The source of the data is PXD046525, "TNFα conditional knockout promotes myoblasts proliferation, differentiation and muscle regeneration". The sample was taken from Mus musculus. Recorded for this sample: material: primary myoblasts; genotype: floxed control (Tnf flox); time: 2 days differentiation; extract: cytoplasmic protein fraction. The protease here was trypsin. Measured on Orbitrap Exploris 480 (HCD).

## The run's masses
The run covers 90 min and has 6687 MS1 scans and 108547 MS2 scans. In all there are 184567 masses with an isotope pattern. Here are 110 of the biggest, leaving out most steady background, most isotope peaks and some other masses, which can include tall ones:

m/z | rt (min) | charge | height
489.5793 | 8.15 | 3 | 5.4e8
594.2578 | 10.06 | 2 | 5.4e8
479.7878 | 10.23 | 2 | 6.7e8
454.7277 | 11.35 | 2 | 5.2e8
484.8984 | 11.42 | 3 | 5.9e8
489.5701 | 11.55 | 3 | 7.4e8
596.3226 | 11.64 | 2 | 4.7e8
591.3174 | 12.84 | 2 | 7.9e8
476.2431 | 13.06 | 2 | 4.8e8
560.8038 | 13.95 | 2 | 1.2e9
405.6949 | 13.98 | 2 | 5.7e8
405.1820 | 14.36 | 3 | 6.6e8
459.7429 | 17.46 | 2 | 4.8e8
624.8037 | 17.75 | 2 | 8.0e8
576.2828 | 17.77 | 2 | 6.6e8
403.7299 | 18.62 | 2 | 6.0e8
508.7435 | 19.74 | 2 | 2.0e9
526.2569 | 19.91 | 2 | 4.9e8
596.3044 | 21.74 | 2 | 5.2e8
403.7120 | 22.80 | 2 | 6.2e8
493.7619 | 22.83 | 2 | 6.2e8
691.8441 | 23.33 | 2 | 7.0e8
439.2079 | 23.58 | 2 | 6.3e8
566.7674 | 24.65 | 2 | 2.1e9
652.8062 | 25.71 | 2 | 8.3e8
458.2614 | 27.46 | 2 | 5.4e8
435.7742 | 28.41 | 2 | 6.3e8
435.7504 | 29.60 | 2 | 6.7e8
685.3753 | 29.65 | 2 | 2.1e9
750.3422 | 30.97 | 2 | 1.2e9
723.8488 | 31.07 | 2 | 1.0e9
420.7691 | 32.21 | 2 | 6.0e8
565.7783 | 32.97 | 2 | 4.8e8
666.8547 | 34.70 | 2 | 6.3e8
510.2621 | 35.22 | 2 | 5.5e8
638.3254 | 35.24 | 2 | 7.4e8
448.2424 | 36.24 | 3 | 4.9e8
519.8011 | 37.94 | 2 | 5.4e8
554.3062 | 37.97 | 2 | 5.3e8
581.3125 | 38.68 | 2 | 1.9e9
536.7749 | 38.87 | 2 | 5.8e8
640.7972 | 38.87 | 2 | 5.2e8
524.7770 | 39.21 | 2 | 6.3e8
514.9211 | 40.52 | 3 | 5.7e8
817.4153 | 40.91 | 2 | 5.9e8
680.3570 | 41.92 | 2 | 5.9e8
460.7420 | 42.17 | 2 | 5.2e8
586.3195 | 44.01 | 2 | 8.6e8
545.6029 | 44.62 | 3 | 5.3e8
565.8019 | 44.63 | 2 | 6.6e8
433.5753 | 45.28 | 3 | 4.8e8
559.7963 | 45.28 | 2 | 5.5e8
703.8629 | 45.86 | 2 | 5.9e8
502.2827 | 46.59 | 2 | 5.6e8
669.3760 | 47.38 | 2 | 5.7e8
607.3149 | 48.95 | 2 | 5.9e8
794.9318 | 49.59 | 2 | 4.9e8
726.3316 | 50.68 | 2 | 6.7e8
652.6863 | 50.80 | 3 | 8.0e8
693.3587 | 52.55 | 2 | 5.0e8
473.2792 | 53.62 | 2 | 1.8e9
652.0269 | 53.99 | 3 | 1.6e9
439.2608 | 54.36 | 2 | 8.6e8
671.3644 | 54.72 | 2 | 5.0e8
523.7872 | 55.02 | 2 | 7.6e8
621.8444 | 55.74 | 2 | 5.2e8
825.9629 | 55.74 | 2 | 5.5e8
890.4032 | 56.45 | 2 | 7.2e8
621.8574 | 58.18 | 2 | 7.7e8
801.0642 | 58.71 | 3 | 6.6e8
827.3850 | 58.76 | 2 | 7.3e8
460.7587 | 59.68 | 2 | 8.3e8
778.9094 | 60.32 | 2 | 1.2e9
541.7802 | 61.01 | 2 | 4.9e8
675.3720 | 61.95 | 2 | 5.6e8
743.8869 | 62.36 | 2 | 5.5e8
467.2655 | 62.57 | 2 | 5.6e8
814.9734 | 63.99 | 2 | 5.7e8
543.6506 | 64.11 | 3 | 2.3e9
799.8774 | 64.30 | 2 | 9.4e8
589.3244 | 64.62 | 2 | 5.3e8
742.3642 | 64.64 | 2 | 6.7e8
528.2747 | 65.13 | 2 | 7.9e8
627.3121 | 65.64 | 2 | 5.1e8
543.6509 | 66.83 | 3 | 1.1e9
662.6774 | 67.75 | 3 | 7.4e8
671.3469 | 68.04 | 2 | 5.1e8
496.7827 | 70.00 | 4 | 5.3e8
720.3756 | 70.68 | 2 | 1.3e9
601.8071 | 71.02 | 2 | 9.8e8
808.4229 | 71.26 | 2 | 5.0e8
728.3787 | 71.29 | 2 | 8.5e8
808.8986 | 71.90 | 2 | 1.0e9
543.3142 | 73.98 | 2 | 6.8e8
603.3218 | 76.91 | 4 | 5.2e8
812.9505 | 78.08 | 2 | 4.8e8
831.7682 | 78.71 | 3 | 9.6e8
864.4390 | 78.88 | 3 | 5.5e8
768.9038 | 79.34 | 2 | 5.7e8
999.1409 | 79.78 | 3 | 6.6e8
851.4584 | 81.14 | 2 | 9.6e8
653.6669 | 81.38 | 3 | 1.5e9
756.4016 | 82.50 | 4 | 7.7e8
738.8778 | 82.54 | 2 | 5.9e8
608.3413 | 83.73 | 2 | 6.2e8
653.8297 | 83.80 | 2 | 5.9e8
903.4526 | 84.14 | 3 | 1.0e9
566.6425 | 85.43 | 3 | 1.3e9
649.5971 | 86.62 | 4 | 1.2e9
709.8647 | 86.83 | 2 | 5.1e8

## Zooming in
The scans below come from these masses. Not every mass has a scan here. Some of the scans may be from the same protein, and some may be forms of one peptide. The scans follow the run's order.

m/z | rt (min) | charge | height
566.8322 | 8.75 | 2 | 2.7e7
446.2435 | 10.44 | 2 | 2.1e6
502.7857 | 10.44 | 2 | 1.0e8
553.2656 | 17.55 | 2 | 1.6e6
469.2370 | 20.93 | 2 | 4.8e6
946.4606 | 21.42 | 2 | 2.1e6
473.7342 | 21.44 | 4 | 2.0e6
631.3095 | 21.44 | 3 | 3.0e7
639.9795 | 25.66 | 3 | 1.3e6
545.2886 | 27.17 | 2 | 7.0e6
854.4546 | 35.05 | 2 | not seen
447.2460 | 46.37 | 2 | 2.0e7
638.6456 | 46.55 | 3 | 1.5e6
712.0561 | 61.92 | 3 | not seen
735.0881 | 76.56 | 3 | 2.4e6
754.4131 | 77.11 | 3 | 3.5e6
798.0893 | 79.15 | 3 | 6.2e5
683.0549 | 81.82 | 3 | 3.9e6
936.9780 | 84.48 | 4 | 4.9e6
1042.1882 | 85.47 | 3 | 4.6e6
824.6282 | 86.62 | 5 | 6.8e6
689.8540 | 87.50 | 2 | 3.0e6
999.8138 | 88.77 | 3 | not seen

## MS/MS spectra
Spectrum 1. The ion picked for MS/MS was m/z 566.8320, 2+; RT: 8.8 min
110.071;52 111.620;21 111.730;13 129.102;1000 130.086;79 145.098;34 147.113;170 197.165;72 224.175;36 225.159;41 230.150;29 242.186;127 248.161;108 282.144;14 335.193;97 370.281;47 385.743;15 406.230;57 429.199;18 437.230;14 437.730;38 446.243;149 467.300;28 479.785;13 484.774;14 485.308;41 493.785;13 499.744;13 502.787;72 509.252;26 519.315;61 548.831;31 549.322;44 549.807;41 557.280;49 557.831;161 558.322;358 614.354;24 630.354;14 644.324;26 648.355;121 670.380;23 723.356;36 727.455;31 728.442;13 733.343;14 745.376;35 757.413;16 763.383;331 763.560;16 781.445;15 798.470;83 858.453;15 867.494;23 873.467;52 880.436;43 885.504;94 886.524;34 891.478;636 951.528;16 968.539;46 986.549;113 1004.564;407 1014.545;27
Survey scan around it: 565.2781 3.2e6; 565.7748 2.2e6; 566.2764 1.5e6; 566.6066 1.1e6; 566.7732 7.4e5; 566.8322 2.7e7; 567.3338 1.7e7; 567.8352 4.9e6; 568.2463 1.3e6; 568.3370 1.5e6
Peptide matches:
1. KLKDELASTK | 0.99
Interpreted peaks: {"y1": 147.113, "y2": 248.161, "y3": 335.193, "y4": 406.230, "y5": 519.315, "y6": 648.355, "y7": 763.383, "y8": 891.478, "y8++": 446.243, "y9": 1004.564, "y9++": 502.787, "b2": 242.186, "b3": 370.281, "b4": 485.308, "b5": 614.354, "b7": 798.470, "b8": 885.504, "b9": 986.549, "b9++": 493.785, "y1-H2O": 129.102, "y1-NH3": 130.086, "y2-H2O": 230.150, "y7-H2O": 745.376, "y8-H2O": 873.467, "y8-NH3++": 437.730, "b2-H2O": 224.175, "b2-NH3": 225.159, "b4-H2O": 467.300, "b7-NH3": 781.445, "b8-H2O": 867.494, "b9-H2O": 968.539, "b9-H2O++": 484.774, "p-H2O++": 557.831, "p-NH3++": 558.322, "DELA internal": 429.199}

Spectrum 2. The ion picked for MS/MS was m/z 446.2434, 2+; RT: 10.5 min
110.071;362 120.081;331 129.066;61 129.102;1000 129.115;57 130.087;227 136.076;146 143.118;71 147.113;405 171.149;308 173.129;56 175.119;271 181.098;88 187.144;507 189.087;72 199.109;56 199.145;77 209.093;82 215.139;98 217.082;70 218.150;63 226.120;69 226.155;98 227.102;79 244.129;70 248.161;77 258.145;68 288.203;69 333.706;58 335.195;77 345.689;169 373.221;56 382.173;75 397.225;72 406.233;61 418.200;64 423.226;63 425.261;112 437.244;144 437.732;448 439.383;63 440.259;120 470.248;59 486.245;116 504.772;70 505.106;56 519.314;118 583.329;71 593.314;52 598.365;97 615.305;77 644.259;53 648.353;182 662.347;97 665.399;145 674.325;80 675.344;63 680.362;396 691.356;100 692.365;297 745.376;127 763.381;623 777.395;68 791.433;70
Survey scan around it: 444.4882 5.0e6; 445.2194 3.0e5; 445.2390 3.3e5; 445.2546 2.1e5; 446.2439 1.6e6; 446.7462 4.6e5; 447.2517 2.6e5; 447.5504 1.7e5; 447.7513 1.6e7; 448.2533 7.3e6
Relative to scan 1, this peptide measures about 241.18 Da lighter. Shared peaks include that scan's y1, y2, y3, y4, y5, y6 and y7. Moved by the same mass: scan 1's b4 to 244.129 (b2 here), b9 to 745.376 (b7 here).
Peptide matches:
1. KDELASTK | 0.99
Interpreted peaks: {"y1": 147.113, "y2": 248.161, "y3": 335.195, "y4": 406.233, "y5": 519.314, "y6": 648.353, "y7": 763.381, "b2": 244.129, "b7": 745.376, "y1-H2O": 129.102, "y1-NH3": 130.087, "b2-H2O": 226.120, "b2-NH3": 227.102, "p-H2O++": 437.244, "p-NH3++": 437.732}

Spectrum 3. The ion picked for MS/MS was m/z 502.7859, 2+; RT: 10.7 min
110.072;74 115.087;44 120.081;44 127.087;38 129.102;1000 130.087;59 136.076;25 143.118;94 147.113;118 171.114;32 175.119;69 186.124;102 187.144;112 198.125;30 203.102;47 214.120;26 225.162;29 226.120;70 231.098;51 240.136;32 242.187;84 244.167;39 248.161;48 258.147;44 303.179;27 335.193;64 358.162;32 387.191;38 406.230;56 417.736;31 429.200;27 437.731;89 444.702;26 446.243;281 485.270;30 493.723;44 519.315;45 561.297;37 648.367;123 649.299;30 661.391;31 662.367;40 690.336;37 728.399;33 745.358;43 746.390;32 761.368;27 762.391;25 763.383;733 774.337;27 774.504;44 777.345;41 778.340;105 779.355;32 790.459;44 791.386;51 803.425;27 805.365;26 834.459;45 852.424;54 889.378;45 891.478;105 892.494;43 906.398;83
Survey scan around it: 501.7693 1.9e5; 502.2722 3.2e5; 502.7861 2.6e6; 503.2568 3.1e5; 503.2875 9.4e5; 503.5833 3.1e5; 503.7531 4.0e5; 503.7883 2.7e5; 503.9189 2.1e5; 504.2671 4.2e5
Compared with scan 2, this peptide measures about 113.09 Da heavier. The two peak together, so the shorter may have broken off the longer in the ion source. Recurring here: that scan's y1, y2, y3, y4, y5 and y7.
Peptide matches:
1. LKDELASTK | 0.99
Interpreted peaks: {"y1": 147.113, "y2": 248.161, "y3": 335.193, "y4": 406.230, "y5": 519.315, "y7": 763.383, "y8": 891.478, "y8++": 446.243, "b2": 242.187, "y1-H2O": 129.102, "y1-NH3": 130.087, "y8-NH3++": 437.731, "b2-NH3": 225.162, "DEL internal": 358.162, "DELA internal": 429.200}

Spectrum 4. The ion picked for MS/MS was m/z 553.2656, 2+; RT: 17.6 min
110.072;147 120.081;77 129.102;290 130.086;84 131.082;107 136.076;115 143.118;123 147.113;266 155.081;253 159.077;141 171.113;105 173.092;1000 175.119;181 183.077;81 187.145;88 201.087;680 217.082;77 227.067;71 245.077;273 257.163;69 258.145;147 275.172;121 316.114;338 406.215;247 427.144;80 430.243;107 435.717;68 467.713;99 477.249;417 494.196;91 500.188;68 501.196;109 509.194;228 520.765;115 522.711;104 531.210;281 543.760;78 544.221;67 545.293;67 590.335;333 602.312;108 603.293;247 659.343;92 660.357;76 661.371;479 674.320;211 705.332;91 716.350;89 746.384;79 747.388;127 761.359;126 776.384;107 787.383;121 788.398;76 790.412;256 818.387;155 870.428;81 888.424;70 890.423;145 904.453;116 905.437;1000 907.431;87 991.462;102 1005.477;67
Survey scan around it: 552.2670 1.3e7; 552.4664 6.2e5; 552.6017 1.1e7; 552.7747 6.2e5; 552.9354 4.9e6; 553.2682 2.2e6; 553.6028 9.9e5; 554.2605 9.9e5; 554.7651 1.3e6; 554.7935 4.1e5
Peptide matches:
1. AEN[+0.9840]EALAMQK | 0.99
Interpreted peaks: {"y1": 147.113, "y2": 275.172, "y3": 406.215, "y4": 477.249, "y5": 590.335, "y6": 661.371, "y7": 790.412, "y8": 905.437, "b2": 201.087, "b3": 316.114, "y1-H2O": 129.102, "y1-NH3": 130.086, "y2-H2O": 257.163, "y2-NH3": 258.145, "y8-NH3": 888.424, "b2-H2O": 183.077, "b4-H2O": 427.144, "a2": 173.092, "EN[+0.9840]-CO internal": 217.082, "EN[+0.9840]-H2O internal": 227.067, "EN[+0.9840] internal": 245.077}

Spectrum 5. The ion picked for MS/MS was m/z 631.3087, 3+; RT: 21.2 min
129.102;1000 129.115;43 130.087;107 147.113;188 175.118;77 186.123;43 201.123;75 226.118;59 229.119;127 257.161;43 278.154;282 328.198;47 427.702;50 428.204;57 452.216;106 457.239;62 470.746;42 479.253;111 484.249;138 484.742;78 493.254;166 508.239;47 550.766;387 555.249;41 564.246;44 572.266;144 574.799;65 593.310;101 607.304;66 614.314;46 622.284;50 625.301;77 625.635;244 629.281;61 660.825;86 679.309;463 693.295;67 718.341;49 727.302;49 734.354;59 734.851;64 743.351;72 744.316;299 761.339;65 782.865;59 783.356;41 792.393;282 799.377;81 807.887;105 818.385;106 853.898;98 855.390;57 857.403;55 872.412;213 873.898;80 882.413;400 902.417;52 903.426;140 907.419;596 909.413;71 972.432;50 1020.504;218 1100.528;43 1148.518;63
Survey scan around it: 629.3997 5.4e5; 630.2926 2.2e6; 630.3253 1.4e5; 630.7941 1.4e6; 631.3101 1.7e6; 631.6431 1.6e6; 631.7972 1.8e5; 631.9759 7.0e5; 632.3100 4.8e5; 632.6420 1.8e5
Peptide matches:
1. KGAAEDGDKLDIGNTEMK | 0.99
Interpreted peaks: {"y1": 147.113, "y2": 278.154, "y4": 508.239, "y5": 622.284, "y6": 679.309, "y7": 792.393, "y8": 907.419, "y9": 1020.504, "y10++": 574.799, "y12++": 660.825, "y13++": 718.341, "y14++": 782.865, "y15++": 818.385, "y16++": 853.898, "y17++": 882.413, "b2": 186.123, "b3": 257.161, "b4": 328.198, "b5": 457.239, "b6": 572.266, "b7": 629.281, "b8": 744.316, "b9": 872.412, "b10++": 493.254, "b11": 1100.528, "b11++": 550.766, "b12++": 607.304, "b15++": 743.351, "b16++": 807.887, "y1-H2O": 129.102, "y1-NH3": 130.087, "y17-NH3++": 873.898, "b6-NH3": 555.249, "b8-NH3": 727.302, "b9-NH3": 855.390, "b9-H2O++": 427.702, "b9-NH3++": 428.204, "b10-H2O++": 484.249, "b10-NH3++": 484.742, "b15-H2O++": 734.354, "b15-NH3++": 734.851, "b16-NH3++": 799.377, "p-H2O+++": 625.301, "p-NH3+++": 625.635, "LD-CO internal": 201.123, "LD internal": 229.119}

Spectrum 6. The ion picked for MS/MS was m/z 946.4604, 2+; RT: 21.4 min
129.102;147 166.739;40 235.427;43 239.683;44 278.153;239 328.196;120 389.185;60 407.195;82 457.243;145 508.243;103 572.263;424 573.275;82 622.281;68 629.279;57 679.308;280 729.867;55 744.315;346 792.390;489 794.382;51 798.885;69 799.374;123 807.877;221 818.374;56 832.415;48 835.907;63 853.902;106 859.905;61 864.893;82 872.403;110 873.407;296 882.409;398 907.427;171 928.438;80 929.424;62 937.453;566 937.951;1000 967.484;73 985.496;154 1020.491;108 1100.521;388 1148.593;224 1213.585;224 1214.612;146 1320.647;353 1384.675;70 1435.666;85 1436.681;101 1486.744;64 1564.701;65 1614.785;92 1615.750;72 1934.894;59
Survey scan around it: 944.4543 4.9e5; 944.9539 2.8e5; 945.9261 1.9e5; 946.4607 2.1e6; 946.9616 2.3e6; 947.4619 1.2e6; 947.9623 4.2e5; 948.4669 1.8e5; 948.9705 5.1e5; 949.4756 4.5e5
Same neutral mass as scan 5, in a different charge state and at about the same time. Recurring here: scan 5's y5, y6, y7, y8, y9, y15++, y16++ and y17++.
Peptide matches:
1. KGAAEDGDKLDIGNTEMK | 0.99
Interpreted peaks: {"y2": 278.153, "y3": 407.195, "y4": 508.243, "y5": 622.281, "y6": 679.308, "y7": 792.390, "y8": 907.427, "y9": 1020.491, "y10": 1148.593, "y12": 1320.647, "y13": 1435.666, "y14": 1564.701, "y15++": 818.374, "y16++": 853.902, "y17++": 882.409, "b4": 328.196, "b5": 457.243, "b6": 572.263, "b7": 629.279, "b8": 744.315, "b9": 872.403, "b10": 985.496, "b11": 1100.521, "b12": 1213.585, "b14": 1384.675, "b16": 1614.785, "b16++": 807.877, "b17++": 873.407, "y1-H2O": 129.102, "y3-H2O": 389.185, "b10-H2O": 967.484, "b16-H2O++": 798.885, "b16-NH3++": 799.374, "b17-NH3++": 864.893, "p-H2O++": 937.453, "p-NH3++": 937.951, "y13 isotope": 1436.681}

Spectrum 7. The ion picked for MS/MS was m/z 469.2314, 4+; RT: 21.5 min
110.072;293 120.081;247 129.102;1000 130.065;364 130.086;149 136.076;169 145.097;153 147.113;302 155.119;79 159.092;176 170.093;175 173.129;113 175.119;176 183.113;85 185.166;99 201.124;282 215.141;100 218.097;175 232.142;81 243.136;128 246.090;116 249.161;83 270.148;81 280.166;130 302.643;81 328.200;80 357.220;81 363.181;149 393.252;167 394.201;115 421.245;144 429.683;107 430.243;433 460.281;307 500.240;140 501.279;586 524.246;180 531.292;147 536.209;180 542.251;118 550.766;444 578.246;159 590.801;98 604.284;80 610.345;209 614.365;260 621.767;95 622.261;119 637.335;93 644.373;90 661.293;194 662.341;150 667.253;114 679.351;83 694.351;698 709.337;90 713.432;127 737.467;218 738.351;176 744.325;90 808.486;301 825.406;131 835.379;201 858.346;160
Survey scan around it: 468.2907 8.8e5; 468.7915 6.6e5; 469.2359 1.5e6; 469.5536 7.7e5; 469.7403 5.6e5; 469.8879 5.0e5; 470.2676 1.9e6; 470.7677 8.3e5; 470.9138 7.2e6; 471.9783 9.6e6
Peptide matches:
1. KGAAEDGDKLDIGNT[-18.0106]EMK | 0.30
2. KGAAEDGDKLDIGNTE[-18.0106]MK | 0.10
Same sequence; the site is what is uncertain.
Interpreted peaks (top candidate): {"y1": 147.113, "y5": 604.284, "y5++": 302.643, "y6": 661.293, "y13++": 709.337, "b4": 328.200, "b8": 744.325, "b11++": 550.766, "y1-H2O": 129.102, "y1-NH3": 130.086, "b3-H2O++": 120.081, "b11-NH3++": 542.251}

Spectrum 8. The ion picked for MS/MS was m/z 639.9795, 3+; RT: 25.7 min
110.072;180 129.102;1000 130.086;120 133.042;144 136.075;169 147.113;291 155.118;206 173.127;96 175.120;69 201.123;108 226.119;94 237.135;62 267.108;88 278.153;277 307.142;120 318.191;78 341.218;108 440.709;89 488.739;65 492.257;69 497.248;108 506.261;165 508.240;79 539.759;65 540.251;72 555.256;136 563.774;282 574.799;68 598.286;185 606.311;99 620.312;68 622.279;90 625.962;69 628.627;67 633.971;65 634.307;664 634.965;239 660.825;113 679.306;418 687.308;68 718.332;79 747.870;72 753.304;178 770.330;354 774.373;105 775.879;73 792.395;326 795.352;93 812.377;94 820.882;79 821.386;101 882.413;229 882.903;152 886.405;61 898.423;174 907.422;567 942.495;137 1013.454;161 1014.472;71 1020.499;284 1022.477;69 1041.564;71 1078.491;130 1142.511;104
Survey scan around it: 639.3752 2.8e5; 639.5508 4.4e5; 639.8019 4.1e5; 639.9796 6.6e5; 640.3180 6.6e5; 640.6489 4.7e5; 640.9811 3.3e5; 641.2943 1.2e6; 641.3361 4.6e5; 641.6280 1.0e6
Against scan 6, the neutral mass is about 26.01 Da heavier. Recurring here: scan 6's y2, y4, y5, y6, y7, y8, y9 and y17++. Shifted by that mass, divided by the ion's charge: that scan's b6 to 598.286, b8 to 770.330, b9 to 898.423, b16++ to 820.882, b17++ to 886.405.
Peptide matches:
1. [+26.0157]-KGAAEDGDKLDIGNTEMK | 0.90
Interpreted peaks: {"y1": 147.113, "y2": 278.153, "y4": 508.240, "y5": 622.279, "y6": 679.306, "y7": 792.395, "y8": 907.422, "y9": 1020.499, "y10++": 574.799, "y12++": 660.825, "y13++": 718.332, "y17++": 882.413, "b1": 155.118, "b6": 598.286, "b8": 770.330, "b9": 898.423, "b10++": 506.261, "b11++": 563.774, "b12++": 620.312, "b16++": 820.882, "b17++": 886.405, "y1-H2O": 129.102, "y1-NH3": 130.086, "y7-H2O": 774.373, "b8-NH3": 753.304, "b9-H2O++": 440.709, "b10-H2O++": 497.248, "b11-NH3++": 555.256, "b15-NH3++": 747.870, "b16-NH3++": 812.377, "p-H2O+++": 633.971, "p-NH3+++": 634.307, "b16++ isotope": 821.386}

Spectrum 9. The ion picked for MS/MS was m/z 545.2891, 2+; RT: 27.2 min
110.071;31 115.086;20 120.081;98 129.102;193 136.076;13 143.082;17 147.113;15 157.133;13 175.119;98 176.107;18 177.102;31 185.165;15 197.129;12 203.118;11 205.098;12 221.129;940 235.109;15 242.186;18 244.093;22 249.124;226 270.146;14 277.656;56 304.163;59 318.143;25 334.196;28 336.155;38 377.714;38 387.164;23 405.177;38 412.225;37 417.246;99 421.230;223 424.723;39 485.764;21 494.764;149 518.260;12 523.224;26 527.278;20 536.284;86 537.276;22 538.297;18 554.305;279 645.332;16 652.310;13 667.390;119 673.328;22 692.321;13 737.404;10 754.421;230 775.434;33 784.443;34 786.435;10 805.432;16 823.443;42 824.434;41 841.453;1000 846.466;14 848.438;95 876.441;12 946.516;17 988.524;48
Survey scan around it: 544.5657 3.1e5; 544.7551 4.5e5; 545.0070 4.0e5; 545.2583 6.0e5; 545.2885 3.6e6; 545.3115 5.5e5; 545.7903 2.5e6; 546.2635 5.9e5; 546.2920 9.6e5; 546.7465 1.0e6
Peptide matches:
1. TFSSLHIER | 0.99
Interpreted peaks: {"y1": 175.119, "y2": 304.163, "y3": 417.246, "y4": 554.305, "y4++": 277.656, "y5": 667.390, "y5++": 334.196, "y6": 754.421, "y6++": 377.714, "y7": 841.453, "y7++": 421.230, "y8": 988.524, "y8++": 494.764, "b2": 249.124, "b3": 336.155, "b6": 673.328, "y4-NH3": 537.276, "y7-H2O": 823.443, "y7-NH3": 824.434, "y7-H2O++": 412.225, "y8-H2O++": 485.764, "b3-H2O": 318.143, "b4-H2O": 405.177, "b5-H2O": 518.260, "a2": 221.129, "a6": 645.332, "p-H2O++": 536.284, "FS internal": 235.109, "immonium H": 110.071, "immonium F": 120.081}

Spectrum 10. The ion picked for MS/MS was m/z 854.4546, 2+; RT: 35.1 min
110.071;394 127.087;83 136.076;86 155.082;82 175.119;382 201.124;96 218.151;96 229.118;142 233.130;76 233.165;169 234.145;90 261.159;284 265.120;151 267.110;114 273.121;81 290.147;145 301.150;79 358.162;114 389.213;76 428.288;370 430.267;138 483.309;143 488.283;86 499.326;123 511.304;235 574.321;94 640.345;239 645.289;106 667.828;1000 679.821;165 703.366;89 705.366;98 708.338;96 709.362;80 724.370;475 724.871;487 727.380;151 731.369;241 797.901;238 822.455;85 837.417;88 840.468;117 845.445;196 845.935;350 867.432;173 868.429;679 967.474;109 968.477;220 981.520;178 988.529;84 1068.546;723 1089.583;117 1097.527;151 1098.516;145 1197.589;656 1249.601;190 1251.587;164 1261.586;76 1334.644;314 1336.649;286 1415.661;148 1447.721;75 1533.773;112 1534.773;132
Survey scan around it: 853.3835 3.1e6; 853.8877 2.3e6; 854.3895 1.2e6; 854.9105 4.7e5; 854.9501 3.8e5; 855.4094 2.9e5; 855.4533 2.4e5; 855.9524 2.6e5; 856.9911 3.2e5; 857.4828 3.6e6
Peptide matches:
1. LFLHESIHNEVVDR | 0.90
Interpreted peaks: {"y1": 175.119, "y2": 290.147, "y3": 389.213, "y4": 488.283, "y6": 731.369, "y7": 868.429, "y8": 981.520, "y9": 1068.546, "y10": 1197.589, "y11": 1334.644, "y11++": 667.828, "y12": 1447.721, "y12++": 724.370, "y13++": 797.901, "b2": 261.159, "b4": 511.304, "b5": 640.345, "b6": 727.380, "b7": 840.468, "b13": 1533.773, "y2-NH3": 273.121, "b6-H2O": 709.362, "b7-H2O": 822.455, "a2": 233.165, "a4": 483.309, "p-H2O++": 845.445, "p-NH3++": 845.935, "SI internal": 201.124, "EV internal": 229.118, "HE internal": 267.110, "immonium H": 110.071, "y12++ isotope": 724.871, "b13 isotope": 1534.773}

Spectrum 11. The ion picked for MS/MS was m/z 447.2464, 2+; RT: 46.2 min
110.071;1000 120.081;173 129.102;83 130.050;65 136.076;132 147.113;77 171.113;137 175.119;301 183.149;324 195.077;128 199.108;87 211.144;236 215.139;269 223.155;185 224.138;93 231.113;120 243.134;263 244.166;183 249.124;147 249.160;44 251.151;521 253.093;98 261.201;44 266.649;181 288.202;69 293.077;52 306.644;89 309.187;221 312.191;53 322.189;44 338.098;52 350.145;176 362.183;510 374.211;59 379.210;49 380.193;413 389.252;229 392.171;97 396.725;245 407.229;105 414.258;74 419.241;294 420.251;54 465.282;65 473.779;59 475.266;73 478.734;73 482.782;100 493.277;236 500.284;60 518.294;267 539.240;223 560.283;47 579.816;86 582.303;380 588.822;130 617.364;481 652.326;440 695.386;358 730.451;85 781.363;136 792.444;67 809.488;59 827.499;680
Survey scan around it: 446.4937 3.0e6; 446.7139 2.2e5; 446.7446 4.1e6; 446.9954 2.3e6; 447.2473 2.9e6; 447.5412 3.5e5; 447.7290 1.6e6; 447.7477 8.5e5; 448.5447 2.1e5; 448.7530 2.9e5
Peptide matches:
1. TPLYPFR | 0.99
Interpreted peaks: {"y1": 175.119, "y2": 322.189, "y3": 419.241, "y4": 582.303, "y5": 695.386, "y6": 792.444, "y6++": 396.725, "b2": 199.108, "b3": 312.191, "a2": 171.113, "immonium F": 120.081, "immonium Y": 136.076}

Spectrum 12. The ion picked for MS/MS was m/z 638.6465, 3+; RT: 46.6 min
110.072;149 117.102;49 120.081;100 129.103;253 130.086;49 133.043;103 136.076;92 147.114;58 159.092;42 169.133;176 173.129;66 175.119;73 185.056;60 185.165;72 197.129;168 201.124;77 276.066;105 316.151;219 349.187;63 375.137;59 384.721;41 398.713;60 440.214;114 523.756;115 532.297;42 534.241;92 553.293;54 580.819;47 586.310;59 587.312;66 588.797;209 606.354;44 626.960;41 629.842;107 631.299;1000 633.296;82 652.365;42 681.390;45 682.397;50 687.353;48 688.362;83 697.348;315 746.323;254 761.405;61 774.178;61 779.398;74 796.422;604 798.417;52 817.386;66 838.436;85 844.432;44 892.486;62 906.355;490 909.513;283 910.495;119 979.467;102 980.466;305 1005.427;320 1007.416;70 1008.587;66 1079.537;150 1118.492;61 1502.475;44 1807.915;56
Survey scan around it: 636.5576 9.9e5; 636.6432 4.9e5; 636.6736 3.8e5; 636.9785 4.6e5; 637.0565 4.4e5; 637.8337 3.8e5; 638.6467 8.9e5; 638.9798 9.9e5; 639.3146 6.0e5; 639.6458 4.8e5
Peptide matches:
1. DLKPENVLVC[+57.0215]DPAC[+57.0215]QR | 0.99
Interpreted peaks: {"y1": 175.119, "y4": 534.241, "y5": 631.299, "y5++": 316.151, "y6": 746.323, "y7": 906.355, "y8": 1005.427, "y9": 1118.492, "b6": 697.348, "b7": 796.422, "b7++": 398.713, "b8": 909.513, "b9": 1008.587, "b7-NH3": 779.398, "b8-NH3": 892.486, "a2": 201.124, "C[+57.0215]D internal": 276.066, "PENV internal": 440.214, "PENVLV internal": 652.365, "immonium C(cam)": 133.043}

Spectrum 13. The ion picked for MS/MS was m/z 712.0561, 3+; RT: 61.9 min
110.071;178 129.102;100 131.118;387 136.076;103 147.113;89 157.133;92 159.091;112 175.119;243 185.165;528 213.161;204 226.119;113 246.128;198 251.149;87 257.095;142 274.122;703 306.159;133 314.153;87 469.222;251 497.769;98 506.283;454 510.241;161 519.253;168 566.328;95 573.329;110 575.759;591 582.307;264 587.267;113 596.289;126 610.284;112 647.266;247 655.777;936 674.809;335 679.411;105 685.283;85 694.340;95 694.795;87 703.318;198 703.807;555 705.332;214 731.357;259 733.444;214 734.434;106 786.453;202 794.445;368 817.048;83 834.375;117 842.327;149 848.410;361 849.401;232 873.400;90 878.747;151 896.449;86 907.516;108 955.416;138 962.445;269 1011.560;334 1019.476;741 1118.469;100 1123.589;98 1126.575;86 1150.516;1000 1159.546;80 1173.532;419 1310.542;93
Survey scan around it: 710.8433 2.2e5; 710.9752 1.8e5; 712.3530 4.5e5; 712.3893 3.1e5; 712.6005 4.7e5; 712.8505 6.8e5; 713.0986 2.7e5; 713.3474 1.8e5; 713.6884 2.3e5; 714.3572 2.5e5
Peptide matches:
1. LHTTLLDITDPQNVQQVAK | 0.99
Interpreted peaks: {"y1": 147.113, "y5": 573.329, "y7": 786.453, "y9": 1011.560, "y9++": 506.283, "y10": 1126.575, "b2": 251.149, "b5": 566.328, "b6": 679.411, "b7": 794.445, "b8": 907.516, "b10": 1123.589, "y1-H2O": 129.102, "y9-NH3++": 497.769, "immonium H": 110.071}

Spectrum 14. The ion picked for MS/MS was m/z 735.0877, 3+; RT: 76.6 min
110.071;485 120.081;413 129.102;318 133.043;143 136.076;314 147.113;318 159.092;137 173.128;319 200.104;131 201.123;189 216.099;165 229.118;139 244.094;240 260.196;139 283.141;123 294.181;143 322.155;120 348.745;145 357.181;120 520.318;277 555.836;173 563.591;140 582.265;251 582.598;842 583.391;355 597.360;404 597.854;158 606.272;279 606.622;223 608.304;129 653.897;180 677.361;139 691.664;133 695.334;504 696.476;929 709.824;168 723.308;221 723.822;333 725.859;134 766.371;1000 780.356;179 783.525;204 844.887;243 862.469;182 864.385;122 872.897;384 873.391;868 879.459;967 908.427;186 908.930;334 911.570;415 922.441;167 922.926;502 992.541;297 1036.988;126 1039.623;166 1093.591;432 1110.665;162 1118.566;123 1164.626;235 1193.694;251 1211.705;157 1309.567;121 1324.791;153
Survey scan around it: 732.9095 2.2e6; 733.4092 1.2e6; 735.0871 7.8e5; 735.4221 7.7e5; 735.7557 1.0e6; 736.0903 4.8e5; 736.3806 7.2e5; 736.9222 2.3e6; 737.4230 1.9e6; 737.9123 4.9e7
Peptide matches:
1. RLVTLISQQATLLASNEAFK | 0.99
Interpreted peaks: {"y1": 147.113, "y2": 294.181, "y5": 608.304, "y6": 695.334, "y7": 766.371, "y8": 879.459, "y9": 992.541, "y10": 1093.591, "y11": 1164.626, "b5": 583.391, "b6": 696.476, "b6++": 348.745, "b8": 911.570, "b9": 1039.623, "b9++": 520.318, "b10": 1110.665, "b10++": 555.836, "b11": 1211.705, "b12": 1324.791, "y1-H2O": 129.102, "b11-H2O": 1193.694, "b11-H2O++": 597.360, "b11-NH3++": 597.854, "b12-H2O++": 653.897, "VT-CO internal": 173.128, "QA internal": 200.104, "VT internal": 201.123, "SQ internal": 216.099, "NE internal": 244.094, "immonium F": 120.081}

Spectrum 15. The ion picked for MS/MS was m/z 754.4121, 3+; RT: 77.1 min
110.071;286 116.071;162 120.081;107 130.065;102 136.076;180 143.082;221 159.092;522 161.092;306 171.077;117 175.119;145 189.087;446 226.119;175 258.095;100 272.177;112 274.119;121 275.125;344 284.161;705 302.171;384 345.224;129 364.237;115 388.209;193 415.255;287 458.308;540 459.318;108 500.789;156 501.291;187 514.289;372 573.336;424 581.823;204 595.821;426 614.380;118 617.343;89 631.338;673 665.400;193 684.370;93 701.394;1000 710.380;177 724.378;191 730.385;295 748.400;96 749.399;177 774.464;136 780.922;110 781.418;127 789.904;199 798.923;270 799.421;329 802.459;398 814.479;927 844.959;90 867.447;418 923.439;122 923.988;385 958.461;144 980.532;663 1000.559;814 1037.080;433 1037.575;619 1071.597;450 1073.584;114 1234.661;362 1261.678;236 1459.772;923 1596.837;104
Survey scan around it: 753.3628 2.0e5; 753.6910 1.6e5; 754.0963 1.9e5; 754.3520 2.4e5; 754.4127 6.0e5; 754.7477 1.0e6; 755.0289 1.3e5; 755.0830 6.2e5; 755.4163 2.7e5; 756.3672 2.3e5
Peptide matches:
1. STLLIHHPQYAWLQDLGLR | 0.99
Interpreted peaks: {"y1": 175.119, "y3": 345.224, "y4": 458.308, "y5": 573.336, "y6": 701.394, "y7": 814.479, "y8": 1000.559, "y9": 1071.597, "y10": 1234.661, "y12": 1459.772, "y12++": 730.385, "y13": 1596.837, "y13++": 798.923, "y14++": 867.447, "y15++": 923.988, "y16++": 980.532, "y17++": 1037.080, "b2": 189.087, "b3": 302.171, "b4": 415.255, "b6": 665.400, "b7": 802.459, "b9++": 514.289, "b10++": 595.821, "b11": 1261.678, "b11++": 631.338, "b12++": 724.378, "b13++": 780.922, "y6-NH3": 684.370, "b2-H2O": 171.077, "b3-H2O": 284.161, "a2": 161.092, "a7": 774.464, "PQ internal": 226.119, "HH internal": 275.125, "LIH internal": 364.237, "IHH internal": 388.209, "LIHH internal": 501.291, "immonium H": 110.071, "immonium Y": 136.076, "immonium W": 159.092, "b13++ isotope": 781.418, "y13++ isotope": 799.421, "y17++ isotope": 1037.575}

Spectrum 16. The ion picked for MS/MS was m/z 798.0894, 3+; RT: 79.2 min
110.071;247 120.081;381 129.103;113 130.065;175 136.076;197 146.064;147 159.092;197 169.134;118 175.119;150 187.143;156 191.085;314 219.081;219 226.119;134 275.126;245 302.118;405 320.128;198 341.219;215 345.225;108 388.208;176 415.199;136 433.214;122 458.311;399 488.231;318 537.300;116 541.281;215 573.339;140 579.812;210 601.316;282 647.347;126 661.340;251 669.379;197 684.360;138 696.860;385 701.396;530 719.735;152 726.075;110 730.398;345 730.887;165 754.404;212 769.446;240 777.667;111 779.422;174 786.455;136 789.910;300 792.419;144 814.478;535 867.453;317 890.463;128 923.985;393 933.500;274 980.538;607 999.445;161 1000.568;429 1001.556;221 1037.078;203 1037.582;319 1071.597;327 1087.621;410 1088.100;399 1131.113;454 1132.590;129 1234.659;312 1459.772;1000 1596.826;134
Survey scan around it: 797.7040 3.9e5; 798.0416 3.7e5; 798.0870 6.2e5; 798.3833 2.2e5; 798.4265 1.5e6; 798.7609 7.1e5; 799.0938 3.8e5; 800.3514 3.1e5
Compared with scan 15, this peptide measures about 131.03 Da heavier. The peaks in common include scan 15's y10, y12, y12++, y13, y14++, y15++, y16++ and y17++. Shifted by that mass, divided by the ion's charge: that scan's b2 to 320.128 (b3 here), b3 to 433.214 (b4 here), b7 to 933.500 (b8 here), b9++ to 579.812 (b10++ here), b10++ to 661.340 (b11++ here).
Peptide matches:
1. MSTLLIHHPQYAWLQDLGLR | 0.99
Interpreted peaks: {"y1": 175.119, "y3": 345.225, "y4": 458.311, "y5": 573.339, "y6": 701.396, "y7": 814.478, "y8": 1000.568, "y9": 1071.597, "y10": 1234.659, "y12": 1459.772, "y12++": 730.398, "y13": 1596.826, "y14++": 867.453, "y15++": 923.985, "y16++": 980.538, "y17++": 1037.078, "y19++": 1131.113, "b2": 219.081, "b3": 320.128, "b4": 433.214, "b8": 933.500, "b10++": 579.812, "b11++": 661.340, "b12++": 696.860, "b13++": 789.910, "y6-NH3": 684.360, "b3-H2O": 302.118, "b4-H2O": 415.199, "a2": 191.085, "p-NH3+++": 792.419, "PQ internal": 226.119, "HH internal": 275.126, "IHH internal": 388.208, "immonium H": 110.071, "immonium Y": 136.076, "immonium W": 159.092, "y17++ isotope": 1037.582}

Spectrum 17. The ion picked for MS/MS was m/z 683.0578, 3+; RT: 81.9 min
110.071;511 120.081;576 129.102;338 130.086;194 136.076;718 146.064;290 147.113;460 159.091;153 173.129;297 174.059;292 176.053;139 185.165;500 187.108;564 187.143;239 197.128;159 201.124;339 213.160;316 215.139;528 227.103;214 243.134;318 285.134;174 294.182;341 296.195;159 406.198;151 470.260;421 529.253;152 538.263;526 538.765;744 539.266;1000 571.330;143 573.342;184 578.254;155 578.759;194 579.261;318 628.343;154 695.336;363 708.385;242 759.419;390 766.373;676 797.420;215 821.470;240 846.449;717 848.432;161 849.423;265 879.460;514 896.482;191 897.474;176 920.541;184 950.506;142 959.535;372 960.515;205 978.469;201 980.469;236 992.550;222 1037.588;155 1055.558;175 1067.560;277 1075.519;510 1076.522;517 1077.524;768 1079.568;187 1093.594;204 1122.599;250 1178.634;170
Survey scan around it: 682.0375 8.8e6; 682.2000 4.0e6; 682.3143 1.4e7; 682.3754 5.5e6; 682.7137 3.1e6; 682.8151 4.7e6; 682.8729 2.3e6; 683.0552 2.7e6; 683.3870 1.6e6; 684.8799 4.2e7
Compared with scan 14, the neutral mass is about 156.09 Da lighter. The peaks in common include scan 14's y1, y2, y6, y7, y8, y9 and y10.
Peptide matches:
1. LVTLISQQATLLASNEAFK | 0.90
Interpreted peaks: {"y1": 147.113, "y2": 294.182, "y6": 695.336, "y7": 766.373, "y8": 879.460, "y9": 992.550, "y10": 1093.594, "b2": 213.160, "y1-H2O": 129.102, "y1-NH3": 130.086, "b3-H2O": 296.195, "a2": 185.165, "immonium F": 120.081}

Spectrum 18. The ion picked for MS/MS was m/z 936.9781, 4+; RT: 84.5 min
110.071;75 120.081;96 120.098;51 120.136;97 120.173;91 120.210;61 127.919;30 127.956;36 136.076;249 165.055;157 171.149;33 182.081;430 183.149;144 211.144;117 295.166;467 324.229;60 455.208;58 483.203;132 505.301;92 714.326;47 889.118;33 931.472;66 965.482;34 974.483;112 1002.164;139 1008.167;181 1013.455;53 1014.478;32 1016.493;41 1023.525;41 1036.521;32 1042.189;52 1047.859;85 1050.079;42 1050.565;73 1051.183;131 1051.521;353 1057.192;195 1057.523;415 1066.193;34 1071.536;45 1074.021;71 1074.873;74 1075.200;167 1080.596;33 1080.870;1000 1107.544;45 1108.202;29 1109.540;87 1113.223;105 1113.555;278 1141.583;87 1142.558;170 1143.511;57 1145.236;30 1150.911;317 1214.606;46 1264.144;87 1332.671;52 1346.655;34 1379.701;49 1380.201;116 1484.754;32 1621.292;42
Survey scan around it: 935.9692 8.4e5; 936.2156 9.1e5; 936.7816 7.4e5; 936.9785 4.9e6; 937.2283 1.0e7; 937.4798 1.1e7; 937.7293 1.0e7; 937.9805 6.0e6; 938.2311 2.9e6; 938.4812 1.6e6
Peptide matches:
1. VMDHPGNYVEPTIVTGLAHDAPIVHQETFAPILY | 0.90
Interpreted peaks: {"y1": 182.081, "y2": 295.166, "y4": 505.301, "b4": 483.203, "b9": 1013.455, "b19++": 1016.493, "b20++": 1074.021, "b21++": 1109.540, "b23++": 1214.606, "b24++": 1264.144, "b25++": 1332.671, "b26+++": 931.472, "b27+++": 974.483, "b28+++": 1008.167, "b29+++": 1057.192, "b30+++": 1080.870, "b31+++": 1113.223, "b32+++": 1150.911, "a4": 455.208, "PI-CO internal": 183.149, "PI internal": 211.144, "PIL internal": 324.229, "immonium H": 110.071, "immonium F": 120.081, "immonium Y": 136.076, "b29+++ isotope": 1057.523, "b31+++ isotope": 1113.555}

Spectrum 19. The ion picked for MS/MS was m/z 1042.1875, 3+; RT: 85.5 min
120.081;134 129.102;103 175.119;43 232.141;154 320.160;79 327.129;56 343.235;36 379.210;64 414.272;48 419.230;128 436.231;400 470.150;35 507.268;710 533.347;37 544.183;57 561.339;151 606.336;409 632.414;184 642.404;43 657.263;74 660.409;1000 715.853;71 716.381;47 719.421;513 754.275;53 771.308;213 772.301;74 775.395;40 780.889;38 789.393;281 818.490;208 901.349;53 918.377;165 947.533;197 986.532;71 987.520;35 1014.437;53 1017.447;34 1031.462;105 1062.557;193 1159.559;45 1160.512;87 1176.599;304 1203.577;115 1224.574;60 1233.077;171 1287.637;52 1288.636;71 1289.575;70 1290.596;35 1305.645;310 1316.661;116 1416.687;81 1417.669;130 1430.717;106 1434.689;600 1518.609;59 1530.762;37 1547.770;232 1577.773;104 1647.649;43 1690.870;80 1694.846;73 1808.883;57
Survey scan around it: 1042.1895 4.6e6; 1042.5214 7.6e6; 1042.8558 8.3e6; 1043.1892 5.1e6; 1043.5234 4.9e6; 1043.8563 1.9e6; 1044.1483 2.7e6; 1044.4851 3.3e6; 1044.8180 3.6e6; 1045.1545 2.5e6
Peptide matches:
1. KITAFVPNDGC[+57.0215]LNFIEENDEVLVAGFGR | 0.99
Interpreted peaks: {"y1": 175.119, "y2": 232.141, "y3": 379.210, "y4": 436.231, "y5": 507.268, "y6": 606.336, "y7": 719.421, "y8": 818.490, "y9": 947.533, "y10": 1062.557, "y11": 1176.599, "y12": 1305.645, "y13": 1434.689, "y14": 1547.770, "y15": 1694.846, "y16": 1808.883, "y22++": 1233.077, "b3": 343.235, "b4": 414.272, "b5": 561.339, "b6": 660.409, "b9": 986.532, "b11": 1203.577, "b12": 1316.661, "b13": 1430.717, "b13++": 715.853, "b14": 1577.773, "b14++": 789.393, "b15": 1690.870, "y12-H2O": 1287.637, "y13-H2O": 1416.687, "y13-NH3": 1417.669, "b6-H2O": 642.404, "a5": 533.347, "a6": 632.414, "TAF internal": 320.160, "PND internal": 327.129, "TAFV internal": 419.230, "PNDGC[+57.0215] internal": 544.183, "PNDGC[+57.0215]L internal": 657.263, "immonium F": 120.081, "y12-H2O isotope": 1288.636}

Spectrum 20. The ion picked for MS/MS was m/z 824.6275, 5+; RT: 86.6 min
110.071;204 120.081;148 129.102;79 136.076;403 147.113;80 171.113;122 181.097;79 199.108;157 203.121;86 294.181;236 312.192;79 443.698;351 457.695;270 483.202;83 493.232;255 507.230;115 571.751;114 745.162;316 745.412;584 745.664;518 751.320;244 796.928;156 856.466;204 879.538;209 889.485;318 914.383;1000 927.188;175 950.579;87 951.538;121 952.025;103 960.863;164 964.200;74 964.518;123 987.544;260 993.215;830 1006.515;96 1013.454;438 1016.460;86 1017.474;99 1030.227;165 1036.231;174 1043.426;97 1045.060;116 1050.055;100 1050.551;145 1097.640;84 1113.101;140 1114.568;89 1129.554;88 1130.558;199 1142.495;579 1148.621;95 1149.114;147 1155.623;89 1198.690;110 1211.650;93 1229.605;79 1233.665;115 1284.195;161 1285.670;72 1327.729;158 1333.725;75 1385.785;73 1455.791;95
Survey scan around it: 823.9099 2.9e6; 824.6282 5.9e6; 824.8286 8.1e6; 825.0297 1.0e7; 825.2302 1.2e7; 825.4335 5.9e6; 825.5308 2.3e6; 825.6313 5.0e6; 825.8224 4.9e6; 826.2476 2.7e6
Compared with scan 18, this peptide measures about 374.22 Da heavier. Shared peaks include scan 18's b4 and b9. Shifted by that mass: that scan's y4 to 879.538 (y7 here).
Peptide matches:
1. VMDHPGNYVEPTIVTGLAHDAPIVHQETFAPILYVFK | 0.99
Interpreted peaks: {"y1": 147.113, "y2": 294.181, "y7": 879.538, "y8": 950.579, "y9": 1097.640, "y10": 1198.690, "y11": 1327.729, "y12": 1455.791, "y13++": 796.928, "y16++": 951.538, "y19++": 1113.101, "y20++": 1148.621, "y22++": 1233.665, "y23++": 1284.195, "y23+++": 856.466, "y24++": 1333.725, "y24+++": 889.485, "y25+++": 927.188, "y26+++": 960.863, "y27+++": 993.215, "y28+++": 1036.231, "b4": 483.202, "b7": 751.320, "b8": 914.383, "b8++": 457.695, "b9": 1013.454, "b9++": 507.230, "b10": 1142.495, "b10++": 571.751, "y1-H2O": 129.102, "a2": 203.121, "GL internal": 171.113, "PT-H2O internal": 181.097, "PT internal": 199.108, "PTI internal": 312.192, "immonium H": 110.071, "immonium F": 120.081, "immonium Y": 136.076, "y20++ isotope": 1149.114}

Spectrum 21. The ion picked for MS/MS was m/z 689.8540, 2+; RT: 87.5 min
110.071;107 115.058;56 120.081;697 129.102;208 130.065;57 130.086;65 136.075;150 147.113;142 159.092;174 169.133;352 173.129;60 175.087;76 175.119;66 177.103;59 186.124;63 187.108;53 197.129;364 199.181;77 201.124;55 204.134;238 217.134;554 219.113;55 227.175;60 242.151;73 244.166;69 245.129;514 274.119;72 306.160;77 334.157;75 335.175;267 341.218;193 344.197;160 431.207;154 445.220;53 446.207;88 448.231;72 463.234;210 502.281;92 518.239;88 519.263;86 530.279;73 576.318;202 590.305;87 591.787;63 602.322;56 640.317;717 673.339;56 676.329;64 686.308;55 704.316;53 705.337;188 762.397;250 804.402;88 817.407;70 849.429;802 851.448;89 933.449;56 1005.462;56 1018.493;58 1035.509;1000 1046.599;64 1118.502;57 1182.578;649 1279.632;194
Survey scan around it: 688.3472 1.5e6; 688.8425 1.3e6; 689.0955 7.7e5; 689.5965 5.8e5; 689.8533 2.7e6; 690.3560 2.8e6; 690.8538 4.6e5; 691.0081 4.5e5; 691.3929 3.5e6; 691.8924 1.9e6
Peptide matches:
1. VPFWSWLQMGK | 0.99
Interpreted peaks: {"y1": 147.113, "y2": 204.134, "y3": 335.175, "y4": 463.234, "y5": 576.318, "y6": 762.397, "y7": 849.429, "y8": 1035.509, "y9": 1182.578, "y9++": 591.787, "y10": 1279.632, "y10++": 640.317, "b2": 197.129, "b3": 344.197, "b4": 530.279, "y1-H2O": 129.102, "y1-NH3": 130.086, "y2-H2O": 186.124, "y2-NH3": 187.108, "y4-H2O": 445.220, "y4-NH3": 446.207, "a2": 169.133, "a4": 502.281, "PF-CO internal": 217.134, "LQ internal": 242.151, "PF internal": 245.129, "WS internal": 274.119, "FW-CO internal": 306.160, "FW internal": 334.157, "PFW internal": 431.207, "PFWS internal": 518.239, "PFWSW internal": 704.316, "PFWSWL internal": 817.407, "immonium F": 120.081, "immonium W": 159.092}

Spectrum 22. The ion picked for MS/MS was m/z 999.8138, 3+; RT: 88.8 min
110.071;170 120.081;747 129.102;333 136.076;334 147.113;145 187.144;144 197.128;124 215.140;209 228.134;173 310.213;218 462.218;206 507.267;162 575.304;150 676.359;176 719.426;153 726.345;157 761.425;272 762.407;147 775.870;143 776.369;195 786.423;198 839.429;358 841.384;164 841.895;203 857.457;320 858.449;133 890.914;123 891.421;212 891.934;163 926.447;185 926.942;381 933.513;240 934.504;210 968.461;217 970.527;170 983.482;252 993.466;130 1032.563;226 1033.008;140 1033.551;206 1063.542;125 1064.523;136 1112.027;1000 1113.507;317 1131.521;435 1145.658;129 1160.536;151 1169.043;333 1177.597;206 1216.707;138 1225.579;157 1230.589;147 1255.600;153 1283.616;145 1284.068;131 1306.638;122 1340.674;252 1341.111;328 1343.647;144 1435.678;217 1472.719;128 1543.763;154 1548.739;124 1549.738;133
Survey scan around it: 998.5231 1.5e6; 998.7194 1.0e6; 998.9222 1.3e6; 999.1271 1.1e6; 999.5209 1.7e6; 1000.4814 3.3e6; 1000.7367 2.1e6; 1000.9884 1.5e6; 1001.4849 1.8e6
Peptide matches:
1. ITAFVPNDGC[+57.0215]LNFIEEN[+0.9840]DEVLVAGFGR | 0.45
Interpreted peaks: {"y5": 507.267, "y7": 719.426, "y11": 1177.597, "y12": 1306.638, "y13": 1435.678, "y14": 1548.739, "b2": 215.140, "b8": 858.449, "y15-H2O++": 839.429, "y18-H2O++": 1033.008, "b2-H2O": 197.128, "a2": 187.144, "immonium F": 120.081, "y14 isotope": 1549.738}

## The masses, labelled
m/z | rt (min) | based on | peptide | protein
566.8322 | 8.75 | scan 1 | KLKDELASTK | Bcap31
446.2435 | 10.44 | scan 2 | KDELASTK | Bcap31
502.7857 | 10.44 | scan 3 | LKDELASTK | Bcap31
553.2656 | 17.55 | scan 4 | AEN[+0.9840]EALAMQK | Bcap31
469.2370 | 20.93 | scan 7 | KGAAEDGDKLDIGNT[-18.0106]EMK (only a guess) | Bcap31, if the peptide is right
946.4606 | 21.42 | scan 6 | KGAAEDGDKLDIGNTEMK | Bcap31
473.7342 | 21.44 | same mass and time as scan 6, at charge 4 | KGAAEDGDKLDIGNTEMK | Bcap31
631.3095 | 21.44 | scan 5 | KGAAEDGDKLDIGNTEMK | Bcap31
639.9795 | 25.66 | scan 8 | [+26.0157]-KGAAEDGDKLDIGNTEMK | Bcap31
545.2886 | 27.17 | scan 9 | TFSSLHIER | Alg5
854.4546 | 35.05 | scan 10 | LFLHESIHNEVVDR | Aldh7a1
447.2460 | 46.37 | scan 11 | TPLYPFR | Mrpl4
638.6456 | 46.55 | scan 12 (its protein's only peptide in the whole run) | DLKPENVLVC[+57.0215]DPAC[+57.0215]QR | Sbk2 (rests on one peptide)
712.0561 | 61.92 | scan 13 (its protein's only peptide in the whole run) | LHTTLLDITDPQNVQQVAK | Rdh5 (rests on one peptide)
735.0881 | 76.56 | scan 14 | RLVTLISQQATLLASNEAFK | Bcap31
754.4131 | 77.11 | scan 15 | STLLIHHPQYAWLQDLGLR | Aldh7a1
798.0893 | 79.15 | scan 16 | MSTLLIHHPQYAWLQDLGLR | Aldh7a1
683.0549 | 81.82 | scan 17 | LVTLISQQATLLASNEAFK | Bcap31
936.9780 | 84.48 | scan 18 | VMDHPGNYVEPTIVTGLAHDAPIVHQETFAPILY | Aldh7a1
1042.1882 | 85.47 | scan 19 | KITAFVPNDGC[+57.0215]LNFIEENDEVLVAGFGR | Rps23
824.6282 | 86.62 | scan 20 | VMDHPGNYVEPTIVTGLAHDAPIVHQETFAPILYVFK | Aldh7a1
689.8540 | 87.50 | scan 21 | VPFWSWLQMGK | Alg5
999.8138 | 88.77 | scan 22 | ITAFVPNDGC[+57.0215]LNFIEEN[+0.9840]DEVLVAGFGR (only a guess) | Rps23, if the peptide is right

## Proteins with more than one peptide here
- Scans 1, 2, 3, 4, 5, 6, 8, 14 and 17: 7 peptides of B-cell receptor-associated protein 31 (Bcap31, Q61335). These scans cover residues 118-137, 159-176, 189-198 and 204-213 of its 245 residues. Scan 7 may belong here too.
- Scans 9 and 21: 2 peptides of Dolichyl-phosphate beta-glucosyltransferase (Alg5, Q9DB25). These scans cover residues 249-257 and 291-301 of its 324 residues.
- Scans 10, 15, 16, 18 and 20: 5 peptides of Alpha-aminoadipic semialdehyde dehydrogenase (Aldh7a1, Q9DBF1). These scans cover residues 29-48, 336-349 and 401-437 of its 539 residues.